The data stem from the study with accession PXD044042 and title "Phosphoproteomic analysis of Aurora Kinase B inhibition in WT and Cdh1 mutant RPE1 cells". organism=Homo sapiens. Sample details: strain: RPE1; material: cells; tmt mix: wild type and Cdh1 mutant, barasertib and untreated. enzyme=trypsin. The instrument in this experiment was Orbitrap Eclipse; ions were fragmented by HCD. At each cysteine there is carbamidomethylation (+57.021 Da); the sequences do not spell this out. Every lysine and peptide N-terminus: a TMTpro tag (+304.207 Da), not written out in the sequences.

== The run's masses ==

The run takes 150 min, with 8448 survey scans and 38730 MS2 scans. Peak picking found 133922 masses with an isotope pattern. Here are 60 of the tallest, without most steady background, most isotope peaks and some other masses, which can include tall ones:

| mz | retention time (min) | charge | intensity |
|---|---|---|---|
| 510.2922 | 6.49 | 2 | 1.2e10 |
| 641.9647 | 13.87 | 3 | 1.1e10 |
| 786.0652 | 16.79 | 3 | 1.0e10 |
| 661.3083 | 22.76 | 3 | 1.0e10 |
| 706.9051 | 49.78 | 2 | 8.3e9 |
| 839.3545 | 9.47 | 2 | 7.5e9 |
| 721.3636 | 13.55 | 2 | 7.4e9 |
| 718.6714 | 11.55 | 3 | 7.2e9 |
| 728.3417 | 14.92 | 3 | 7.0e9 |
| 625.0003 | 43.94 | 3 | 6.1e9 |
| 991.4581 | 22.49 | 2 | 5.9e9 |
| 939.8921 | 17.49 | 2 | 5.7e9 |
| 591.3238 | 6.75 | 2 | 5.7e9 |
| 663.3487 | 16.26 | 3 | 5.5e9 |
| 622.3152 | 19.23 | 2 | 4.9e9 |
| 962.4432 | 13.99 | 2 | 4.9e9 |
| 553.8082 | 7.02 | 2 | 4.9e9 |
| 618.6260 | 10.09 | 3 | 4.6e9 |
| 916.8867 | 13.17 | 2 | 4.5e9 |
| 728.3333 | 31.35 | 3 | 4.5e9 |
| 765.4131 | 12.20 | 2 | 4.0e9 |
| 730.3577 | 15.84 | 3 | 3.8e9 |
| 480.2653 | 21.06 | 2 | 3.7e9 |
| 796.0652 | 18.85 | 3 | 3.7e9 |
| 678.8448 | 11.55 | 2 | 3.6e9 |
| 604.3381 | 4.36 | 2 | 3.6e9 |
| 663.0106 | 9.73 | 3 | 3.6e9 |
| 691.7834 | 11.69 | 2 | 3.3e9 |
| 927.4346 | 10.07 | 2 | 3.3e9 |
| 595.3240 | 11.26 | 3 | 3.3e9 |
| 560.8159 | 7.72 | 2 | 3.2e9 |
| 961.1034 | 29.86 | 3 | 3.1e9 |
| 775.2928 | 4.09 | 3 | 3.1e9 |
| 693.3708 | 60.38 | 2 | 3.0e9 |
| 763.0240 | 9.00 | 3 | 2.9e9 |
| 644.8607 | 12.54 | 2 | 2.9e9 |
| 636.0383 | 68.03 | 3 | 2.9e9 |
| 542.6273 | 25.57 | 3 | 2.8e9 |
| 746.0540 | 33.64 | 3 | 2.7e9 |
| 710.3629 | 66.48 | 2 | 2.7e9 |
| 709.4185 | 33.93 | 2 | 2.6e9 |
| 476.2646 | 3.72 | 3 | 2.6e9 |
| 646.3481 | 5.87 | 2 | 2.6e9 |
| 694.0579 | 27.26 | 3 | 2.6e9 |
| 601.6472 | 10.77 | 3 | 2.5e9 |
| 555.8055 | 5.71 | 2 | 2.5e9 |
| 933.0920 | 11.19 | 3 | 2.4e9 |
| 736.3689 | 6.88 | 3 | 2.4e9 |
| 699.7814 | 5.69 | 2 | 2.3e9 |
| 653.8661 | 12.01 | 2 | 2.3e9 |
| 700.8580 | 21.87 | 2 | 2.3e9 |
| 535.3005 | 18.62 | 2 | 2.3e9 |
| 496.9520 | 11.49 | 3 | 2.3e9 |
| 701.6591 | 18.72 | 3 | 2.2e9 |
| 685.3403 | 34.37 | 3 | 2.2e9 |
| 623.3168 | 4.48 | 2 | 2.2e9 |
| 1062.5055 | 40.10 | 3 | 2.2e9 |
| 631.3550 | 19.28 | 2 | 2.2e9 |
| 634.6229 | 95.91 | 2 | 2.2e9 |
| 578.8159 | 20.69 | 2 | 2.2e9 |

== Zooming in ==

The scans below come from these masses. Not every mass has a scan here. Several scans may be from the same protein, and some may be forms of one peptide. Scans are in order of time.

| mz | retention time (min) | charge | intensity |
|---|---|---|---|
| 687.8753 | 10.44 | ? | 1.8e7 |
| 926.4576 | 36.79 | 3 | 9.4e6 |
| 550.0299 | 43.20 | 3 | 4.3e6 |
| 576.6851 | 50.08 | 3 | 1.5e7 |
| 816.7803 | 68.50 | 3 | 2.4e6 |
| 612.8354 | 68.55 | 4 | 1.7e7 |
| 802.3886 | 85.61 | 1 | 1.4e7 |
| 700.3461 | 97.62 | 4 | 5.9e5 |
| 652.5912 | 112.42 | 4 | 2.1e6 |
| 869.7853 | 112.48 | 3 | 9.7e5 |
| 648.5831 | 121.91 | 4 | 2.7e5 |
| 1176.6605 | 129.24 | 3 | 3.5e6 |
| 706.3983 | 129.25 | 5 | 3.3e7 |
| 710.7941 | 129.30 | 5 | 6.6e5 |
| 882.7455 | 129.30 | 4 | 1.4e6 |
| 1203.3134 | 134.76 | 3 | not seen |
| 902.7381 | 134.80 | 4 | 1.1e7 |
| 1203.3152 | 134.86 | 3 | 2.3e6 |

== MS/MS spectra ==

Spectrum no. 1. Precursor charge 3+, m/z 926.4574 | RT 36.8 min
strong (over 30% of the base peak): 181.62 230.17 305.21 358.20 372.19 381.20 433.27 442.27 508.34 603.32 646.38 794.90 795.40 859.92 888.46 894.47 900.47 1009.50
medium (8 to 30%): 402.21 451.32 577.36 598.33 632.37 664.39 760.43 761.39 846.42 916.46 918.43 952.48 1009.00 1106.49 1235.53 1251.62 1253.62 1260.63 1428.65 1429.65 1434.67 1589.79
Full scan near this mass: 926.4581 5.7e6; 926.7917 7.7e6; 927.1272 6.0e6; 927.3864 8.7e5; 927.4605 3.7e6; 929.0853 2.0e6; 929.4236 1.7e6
Fragment matches: 305.21 -> whole tag | 433.27 -> b1+ | 451.32 -> y1+ | 508.34 -> y2+ | 577.36 -> y3-H3PO4+ | 632.37 -> b3+ | 664.39 -> y4-H3PO4+ | 760.43 -> b4+ | 794.90 -> b11++
Proposed peptides:
1) QAQQERDELADEIANSS(+79.97)GK (good)
2) QAQQERDELADEIANS(+79.97)SGK (speculative)
The doubt is over which residue is modified.
Protein: Myosin-9 (MYH9, P35579)

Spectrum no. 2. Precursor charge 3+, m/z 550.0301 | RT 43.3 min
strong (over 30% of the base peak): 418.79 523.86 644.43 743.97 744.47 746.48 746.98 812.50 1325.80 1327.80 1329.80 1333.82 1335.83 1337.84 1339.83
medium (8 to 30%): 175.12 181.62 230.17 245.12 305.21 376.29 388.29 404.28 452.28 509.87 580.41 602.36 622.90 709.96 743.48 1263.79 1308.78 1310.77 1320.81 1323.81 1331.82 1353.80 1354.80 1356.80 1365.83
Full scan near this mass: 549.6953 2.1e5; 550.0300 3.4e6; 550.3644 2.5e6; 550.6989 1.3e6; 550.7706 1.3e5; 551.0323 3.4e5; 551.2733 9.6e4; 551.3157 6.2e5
Fragment matches: 175.12 -> y1+ | 245.12 -> y2-NH3+ | 305.21 -> whole tag | 376.29 -> a1+ | 404.28 -> b1+ | 418.79 -> b2++ | 452.28 -> PLLQ internal | 523.86 -> b4++ | 580.41 -> b5++ | 602.36 -> y5+ | 622.90 -> y8++ | 644.43 -> b6++ | 812.50 -> y7+
Proposed peptides:
1) VKPLLQVSR (firm)
Protein: Myosin-9 (MYH9, P35579)

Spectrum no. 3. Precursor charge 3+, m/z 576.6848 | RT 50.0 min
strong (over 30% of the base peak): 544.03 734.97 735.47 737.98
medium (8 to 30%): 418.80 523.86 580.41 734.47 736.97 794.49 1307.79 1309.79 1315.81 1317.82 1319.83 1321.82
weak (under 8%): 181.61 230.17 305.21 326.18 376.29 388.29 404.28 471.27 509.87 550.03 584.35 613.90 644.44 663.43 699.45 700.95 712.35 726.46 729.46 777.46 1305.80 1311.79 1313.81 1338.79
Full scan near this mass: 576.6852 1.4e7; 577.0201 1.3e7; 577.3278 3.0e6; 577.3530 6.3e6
Compared with scan 2, this peptide measures about 79.96 Da heavier. Recurring here: that scan's b1+, b2++, b4++, b5++ and b6++.
Fragment matches: 305.21 -> whole tag | 376.29 -> a1+ | 404.28 -> b1+ | 418.80 -> b2++ | 471.27 -> y4-H3PO4+ | 523.86 -> b4++ | 544.03 -> p-H3PO4+++ | 580.41 -> b5++ | 584.35 -> y5-H3PO4+ | 613.90 -> y8-H3PO4++ | 644.44 -> b6++ | 794.49 -> y7-H3PO4+
Proposed peptides:
1) VKPLLQVS(+79.97)R (good)
Protein: Myosin-9 (MYH9, P35579)

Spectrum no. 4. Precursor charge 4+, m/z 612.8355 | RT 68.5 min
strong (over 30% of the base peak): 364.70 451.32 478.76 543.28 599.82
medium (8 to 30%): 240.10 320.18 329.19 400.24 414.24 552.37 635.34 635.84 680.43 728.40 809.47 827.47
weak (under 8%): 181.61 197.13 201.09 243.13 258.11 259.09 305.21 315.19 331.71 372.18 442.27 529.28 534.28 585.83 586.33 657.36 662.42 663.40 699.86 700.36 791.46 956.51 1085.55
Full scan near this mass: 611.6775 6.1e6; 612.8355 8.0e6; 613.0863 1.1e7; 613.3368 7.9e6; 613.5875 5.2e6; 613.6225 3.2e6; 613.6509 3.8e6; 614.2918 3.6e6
Fragment matches: 201.09 -> AE internal | 240.10 -> EQ-H2O internal | 243.13 -> EL internal | 258.11 -> EQ internal | 259.09 -> EE internal | 305.21 -> whole tag | 320.18 -> b3-H2O++ | 329.19 -> b3++ | 331.71 -> y3-H2O++ | 364.70 -> b4++ | 372.18 -> EEL internal | 414.24 -> b5++ | 442.27 -> b1+ | 451.32 -> y1+ | 478.76 -> b6++ | 534.28 -> b7-H2O++ | 543.28 -> b7++ | 552.37 -> y2+ | 599.82 -> b8++ | 635.34 -> b9++ | 635.84 -> b9++ iso1 | 657.36 -> b3+ | 662.42 -> y3-H2O+ | 663.40 -> y3-NH3+ | 680.43 -> y3+ | 699.86 -> b10++ | 700.36 -> b10++ iso1 | 728.40 -> b4+ | 791.46 -> y4-H2O+ | 809.47 -> y4+ | 827.47 -> b5+ | 956.51 -> b6+ | 1085.55 -> b7+
Proposed peptides:
1) HSQAVEELAEQLEQTK (firm)
Protein: Myosin-9 (MYH9, P35579)

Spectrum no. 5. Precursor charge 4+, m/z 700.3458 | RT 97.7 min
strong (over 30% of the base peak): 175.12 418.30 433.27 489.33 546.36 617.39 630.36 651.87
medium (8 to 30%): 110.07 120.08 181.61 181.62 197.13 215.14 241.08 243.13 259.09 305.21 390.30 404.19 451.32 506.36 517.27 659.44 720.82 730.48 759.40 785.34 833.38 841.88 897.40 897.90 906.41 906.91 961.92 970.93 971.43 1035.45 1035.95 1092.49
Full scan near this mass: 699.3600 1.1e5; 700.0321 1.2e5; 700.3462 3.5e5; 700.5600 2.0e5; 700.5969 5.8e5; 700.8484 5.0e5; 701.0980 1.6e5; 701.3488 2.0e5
Fragment matches: 175.12 -> y1+ | 215.14 -> LE-CO internal | 241.08 -> EE-H2O internal | 243.13 -> LE internal | 259.09 -> EE internal | 305.21 -> whole tag | 390.30 -> a1+ | 404.19 -> y3+ | 418.30 -> b1+ | 489.33 -> b2+ | 517.27 -> y4+ | 617.39 -> b3+ | 630.36 -> y5+ | 730.48 -> b4+ | 759.40 -> y6+
Proposed peptides:
1) IAQLEEELEEEQGNTELINDR with a sodium ion in place of a proton (+21.982 Da) (unlocalised) (tentative)
Protein: Myosin-9 (MYH9, P35579), if the peptide is right

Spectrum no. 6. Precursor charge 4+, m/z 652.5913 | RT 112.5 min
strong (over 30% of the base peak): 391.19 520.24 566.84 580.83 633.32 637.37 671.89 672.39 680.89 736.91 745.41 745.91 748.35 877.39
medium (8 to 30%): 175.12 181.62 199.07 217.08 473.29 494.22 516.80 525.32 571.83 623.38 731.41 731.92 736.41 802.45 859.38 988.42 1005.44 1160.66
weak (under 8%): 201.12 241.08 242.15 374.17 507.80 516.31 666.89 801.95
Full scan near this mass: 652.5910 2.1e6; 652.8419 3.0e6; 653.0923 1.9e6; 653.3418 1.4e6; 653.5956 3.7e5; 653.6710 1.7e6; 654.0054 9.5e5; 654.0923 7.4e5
Fragment matches: 175.12 -> y1+ | 199.07 -> ES-H2O internal | 201.12 -> IS internal | 217.08 -> ES internal | 242.15 -> QI internal | 374.17 -> y3-NH3+ | 391.19 -> y3+ | 473.29 -> b5++ | 494.22 -> y8-H2O++ | 507.80 -> b6-H2O++ | 516.80 -> b6++ | 520.24 -> y4+ | 571.83 -> b7-H2O++ | 580.83 -> b7++ | 633.32 -> y5+ | 637.37 -> b8++ | 671.89 -> b9-H2O++ | 672.39 -> b9-H2O++ iso1 | 680.89 -> b9++ | 736.41 -> b10-H2O++ | 736.91 -> b10-H2O++ iso1 | 745.41 -> b10++ | 745.91 -> b10++ iso1 | 748.35 -> y6+ | 801.95 -> b11++ | 802.45 -> b11++ iso1 | 859.38 -> y7-H2O+ | 877.39 -> y7+ | 988.42 -> y8-NH3+ | 1005.44 -> y8+ | 1160.66 -> b7+
Proposed peptides:
1) IRELESQISELQEDLESER (firm)
Protein: Myosin-9 (MYH9, P35579)

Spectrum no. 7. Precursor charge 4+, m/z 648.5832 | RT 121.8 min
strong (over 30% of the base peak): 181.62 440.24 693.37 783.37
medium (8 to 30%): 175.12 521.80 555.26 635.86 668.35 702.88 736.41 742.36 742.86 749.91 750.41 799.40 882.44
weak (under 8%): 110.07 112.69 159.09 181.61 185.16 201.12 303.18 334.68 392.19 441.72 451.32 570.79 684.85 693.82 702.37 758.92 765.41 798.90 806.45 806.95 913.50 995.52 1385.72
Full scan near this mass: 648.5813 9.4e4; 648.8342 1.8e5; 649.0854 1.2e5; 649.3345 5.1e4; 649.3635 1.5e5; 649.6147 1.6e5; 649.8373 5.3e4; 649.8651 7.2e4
Fragment matches: 110.07 -> imm(H) | 175.12 -> y1+ | 303.18 -> y2+ | 334.68 -> y5++ | 392.19 -> y6++ | 440.24 -> y3+ | 441.72 -> y7++ | 521.80 -> b6-H3PO4++ | 555.26 -> y4+ | 570.79 -> b6++ | 635.86 -> b8-H3PO4++ | 668.35 -> y5+ | 684.85 -> b8++ | 693.37 -> b9-H3PO4++ | 742.36 -> b9++ | 742.86 -> b9++ iso1 | 749.91 -> b10-H3PO4++ | 750.41 -> b10-H3PO4++ iso1 | 783.37 -> y6+ | 798.90 -> b10++ | 799.40 -> b10++ iso1 | 806.45 -> b11-H3PO4++ | 882.44 -> y7+ | 913.50 -> b13-H3PO4++ | 995.52 -> y8+ | 1385.72 -> b9-H3PO4+
Proposed peptides:
1) T(+79.97)RLQQELDDLLVDLDHQR (firm)
Protein: Myosin-9 (MYH9, P35579)

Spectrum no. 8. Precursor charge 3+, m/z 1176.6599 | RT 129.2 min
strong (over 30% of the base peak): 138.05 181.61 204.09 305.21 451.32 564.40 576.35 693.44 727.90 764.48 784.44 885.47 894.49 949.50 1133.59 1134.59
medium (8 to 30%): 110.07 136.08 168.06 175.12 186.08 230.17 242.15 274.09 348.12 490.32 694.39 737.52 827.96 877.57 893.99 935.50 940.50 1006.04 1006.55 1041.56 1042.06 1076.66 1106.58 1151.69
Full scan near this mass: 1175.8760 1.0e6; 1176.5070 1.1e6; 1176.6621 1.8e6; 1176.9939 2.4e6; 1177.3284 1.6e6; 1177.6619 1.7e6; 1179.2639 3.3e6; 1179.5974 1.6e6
Fragment matches: 242.15 -> QI internal | 305.21 -> whole tag | 451.32 -> y1+ | 490.32 -> b3++ | 564.40 -> y2+ | 576.35 -> b5++ | 693.44 -> y3+ | 727.90 -> b8++ | 737.52 -> b1+ | 764.48 -> y4+ | 784.44 -> b9++ | 827.96 -> b10++ | 877.57 -> y5+ | 885.47 -> b11++ | 940.50 -> b12-H2O++ | 949.50 -> b12++ | 1006.04 -> b13++ | 1006.55 -> b13++ iso1 | 1041.56 -> b14++ | 1042.06 -> b14++ iso1 | 1076.66 -> y7+ | 1151.69 -> b5+
Proposed peptides:
1) KLEGDSTDLSDQIAELQAQIAELK (firm)
Protein: Myosin-9 (MYH9, P35579)

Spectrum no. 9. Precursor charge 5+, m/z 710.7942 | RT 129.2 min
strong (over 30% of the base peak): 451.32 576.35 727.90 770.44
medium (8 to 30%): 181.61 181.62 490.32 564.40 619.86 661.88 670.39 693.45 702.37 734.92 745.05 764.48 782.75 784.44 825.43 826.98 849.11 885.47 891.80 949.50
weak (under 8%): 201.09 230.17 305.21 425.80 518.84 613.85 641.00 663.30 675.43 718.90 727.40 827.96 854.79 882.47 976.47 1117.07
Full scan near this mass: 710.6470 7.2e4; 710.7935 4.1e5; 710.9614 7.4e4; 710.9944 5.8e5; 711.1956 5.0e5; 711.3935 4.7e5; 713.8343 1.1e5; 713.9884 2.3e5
Compared with scan 8, the neutral mass is about 21.98 Da heavier. Shared peaks include scan 8's b9++, b10++, b11++, b12++, y1+, y2+, y3+ and y4+.
Fragment matches: 201.09 -> AE internal | 305.21 -> whole tag | 425.80 -> b2++ | 451.32 -> y1+ | 490.32 -> b3++ | 518.84 -> b4++ | 564.40 -> y2+ | 576.35 -> b5++ | 619.86 -> b6++ | 661.88 -> b7-NH3++ | 670.39 -> b7++ | 675.43 -> y3-H2O+ | 693.45 -> y3+ | 718.90 -> b8-H2O++ | 727.90 -> b8++ | 734.92 -> y10++ | 764.48 -> y4+ | 770.44 -> y11++ | 784.44 -> b9++ | 826.98 -> y12++ | 827.96 -> b10++ | 885.47 -> b11++ | 949.50 -> b12++ | 1117.07 -> b15++
Proposed peptides:
1) KLEGDSTDLSDQIAELQAQIAELK + a sodium ion in place of a proton (+21.982 Da) (site open) (good)
Protein: Myosin-9 (MYH9, P35579)

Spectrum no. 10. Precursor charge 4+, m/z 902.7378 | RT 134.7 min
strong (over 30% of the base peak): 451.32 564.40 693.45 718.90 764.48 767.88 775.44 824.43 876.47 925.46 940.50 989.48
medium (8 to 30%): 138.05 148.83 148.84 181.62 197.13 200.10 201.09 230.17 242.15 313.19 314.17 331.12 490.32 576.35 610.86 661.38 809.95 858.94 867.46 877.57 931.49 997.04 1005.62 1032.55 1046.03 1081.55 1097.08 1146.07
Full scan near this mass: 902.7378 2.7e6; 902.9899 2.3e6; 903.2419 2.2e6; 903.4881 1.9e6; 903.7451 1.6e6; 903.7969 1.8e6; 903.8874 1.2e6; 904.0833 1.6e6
Relative to scan 8, this peptide measures about 79.96 Da heavier. Recurring here: scan 8's b3++, b5++, y1+, y2+, y3+, y4+ and y5+. Shifted by that mass, divided by the ion's charge: scan 8's b8++ to 767.88, b9++ to 824.43, b11++ to 925.46, b12++ to 989.48, b13++ to 1046.03.
Fragment matches: 200.10 -> QA internal | 201.09 -> AE internal | 242.15 -> QI internal | 313.19 -> QIA internal | 314.17 -> IAE internal | 331.12 -> SDQ internal | 451.32 -> y1+ | 490.32 -> b3++ | 564.40 -> y2+ | 576.35 -> b5++ | 610.86 -> b6-H3PO4++ | 661.38 -> b7-H3PO4++ | 693.45 -> y3+ | 718.90 -> b8-H3PO4++ | 764.48 -> y4+ | 767.88 -> b8++ | 775.44 -> b9-H3PO4++ | 824.43 -> b9++ | 858.94 -> b10-H2O++ | 876.47 -> b11-H3PO4++ | 877.57 -> y5+ | 925.46 -> b11++ | 940.50 -> b12-H3PO4++ | 989.48 -> b12++ | 997.04 -> b13-H3PO4++ | 1005.62 -> y6+ | 1032.55 -> b14-H3PO4++ | 1046.03 -> b13++ | 1081.55 -> b14++ | 1097.08 -> b15-H3PO4++ | 1146.07 -> b15++
Proposed peptides:
1) KLEGDS(+79.97)TDLSDQIAELQAQIAELK (good)
2) KLEGDST(+79.97)DLSDQIAELQAQIAELK (speculative)
The doubt is over which residue is modified.
Protein: Myosin-9 (MYH9, P35579)

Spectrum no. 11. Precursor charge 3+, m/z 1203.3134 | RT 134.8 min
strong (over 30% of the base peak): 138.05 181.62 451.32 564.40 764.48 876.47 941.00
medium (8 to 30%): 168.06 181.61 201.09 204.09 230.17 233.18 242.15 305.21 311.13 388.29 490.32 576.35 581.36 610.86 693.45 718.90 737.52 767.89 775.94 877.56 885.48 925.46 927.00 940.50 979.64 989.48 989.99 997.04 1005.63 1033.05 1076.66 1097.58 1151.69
The same neutral mass as scan 10, at another charge and at about the same time. Recurring here: that scan's b11++, b12++, y1+, y2+, y3+, y4+, y5+ and y6+.
Fragment matches: 201.09 -> AE internal | 242.15 -> QI internal | 305.21 -> whole tag | 451.32 -> y1+ | 490.32 -> b3++ | 564.40 -> y2+ | 576.35 -> b5++ | 610.86 -> b6-H3PO4++ | 693.45 -> y3+ | 718.90 -> b8-H3PO4++ | 737.52 -> b1+ | 764.48 -> y4+ | 767.89 -> b8++ | 876.47 -> b11-H3PO4++ | 877.56 -> y5+ | 925.46 -> b11++ | 940.50 -> b12-H3PO4++ | 941.00 -> b12-H3PO4++ iso1 | 979.64 -> b3+ | 989.48 -> b12++ | 989.99 -> b12++ iso1 | 997.04 -> b13-H3PO4++ | 1005.63 -> y6+ | 1076.66 -> y7+ | 1151.69 -> b5+
Proposed peptides:
1) KLEGDS(+79.97)TDLSDQIAELQAQIAELK (good)
Protein: Myosin-9 (MYH9, P35579)

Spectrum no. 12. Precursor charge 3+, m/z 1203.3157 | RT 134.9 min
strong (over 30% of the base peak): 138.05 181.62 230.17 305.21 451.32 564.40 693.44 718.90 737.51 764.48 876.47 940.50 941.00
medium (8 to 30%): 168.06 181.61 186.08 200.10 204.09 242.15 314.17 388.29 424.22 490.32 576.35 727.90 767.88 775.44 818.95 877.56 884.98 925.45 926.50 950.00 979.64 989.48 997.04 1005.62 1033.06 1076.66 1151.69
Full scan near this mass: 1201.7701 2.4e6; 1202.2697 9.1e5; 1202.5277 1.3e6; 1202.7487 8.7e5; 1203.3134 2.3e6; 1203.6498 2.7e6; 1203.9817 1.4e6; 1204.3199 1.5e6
Same neutral mass as scan 10, at another charge and at about the same time. Shared peaks include scan 10's b11++, b12++, y1+, y2+, y3+, y4+, y5+ and y6+.
Fragment matches: 200.10 -> QA internal | 242.15 -> QI internal | 305.21 -> whole tag | 314.17 -> IAE internal | 451.32 -> y1+ | 490.32 -> b3++ | 564.40 -> y2+ | 576.35 -> b5++ | 693.44 -> y3+ | 718.90 -> b8-H3PO4++ | 737.51 -> b1+ | 764.48 -> y4+ | 767.88 -> b8++ | 775.44 -> b9-H3PO4++ | 818.95 -> b10-H3PO4++ | 876.47 -> b11-H3PO4++ | 877.56 -> y5+ | 925.45 -> b11++ | 940.50 -> b12-H3PO4++ | 941.00 -> b12-H3PO4++ iso1 | 979.64 -> b3+ | 989.48 -> b12++ | 997.04 -> b13-H3PO4++ | 1005.62 -> y6+ | 1076.66 -> y7+ | 1151.69 -> b5+
Proposed peptides:
1) KLEGDS(+79.97)TDLSDQIAELQAQIAELK (tentative)
2) KLEGDST(+79.97)DLSDQIAELQAQIAELK (speculative)
The doubt is over which residue is modified.
Protein: Myosin-9 (MYH9, P35579)

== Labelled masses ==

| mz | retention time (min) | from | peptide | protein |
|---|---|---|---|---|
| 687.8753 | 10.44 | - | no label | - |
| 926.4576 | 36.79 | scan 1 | QAQQERDELADEIANSS(+79.97)GK (site uncertain) | MYH9 |
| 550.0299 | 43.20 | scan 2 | VKPLLQVSR | MYH9 |
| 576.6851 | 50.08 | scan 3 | VKPLLQVS(+79.97)R | MYH9 |
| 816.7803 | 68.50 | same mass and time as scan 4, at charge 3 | HSQAVEELAEQLEQTK | MYH9 |
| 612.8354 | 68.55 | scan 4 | HSQAVEELAEQLEQTK | MYH9 |
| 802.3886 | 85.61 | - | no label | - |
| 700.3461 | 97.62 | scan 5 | IAQLEEELEEEQGNTELINDR + a sodium ion in place of a proton (+21.982 Da) (site open) (only a guess) | MYH9, if the peptide is right |
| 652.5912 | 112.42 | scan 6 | IRELESQISELQEDLESER | MYH9 |
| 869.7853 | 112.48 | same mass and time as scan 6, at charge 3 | IRELESQISELQEDLESER | MYH9 |
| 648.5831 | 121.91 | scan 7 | T(+79.97)RLQQELDDLLVDLDHQR | MYH9 |
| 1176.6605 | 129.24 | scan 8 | KLEGDSTDLSDQIAELQAQIAELK | MYH9 |
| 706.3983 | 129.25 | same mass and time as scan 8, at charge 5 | KLEGDSTDLSDQIAELQAQIAELK | MYH9 |
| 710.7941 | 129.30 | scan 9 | KLEGDSTDLSDQIAELQAQIAELK with a sodium ion in place of a proton (+21.982 Da); the site is not settled | MYH9 |
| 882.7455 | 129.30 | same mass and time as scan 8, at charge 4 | KLEGDSTDLSDQIAELQAQIAELK | MYH9 |
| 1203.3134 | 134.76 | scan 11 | KLEGDS(+79.97)TDLSDQIAELQAQIAELK | MYH9 |
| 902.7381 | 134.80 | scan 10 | KLEGDS(+79.97)TDLSDQIAELQAQIAELK (site uncertain) | MYH9 |
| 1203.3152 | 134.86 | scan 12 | KLEGDS(+79.97)TDLSDQIAELQAQIAELK (site uncertain) | MYH9 |

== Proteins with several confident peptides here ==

- Scans 1, 2, 3, 4, 6, 7, 8, 9, 10, 11 and 12: 6 peptides of Myosin-9 (MYH9, P35579). These scans cover residues 834-842, 1052-1075, 1106-1124, 1194-1209, 1416-1433 and 1698-1716 of its 1960 residues. Scan 5 may belong here too.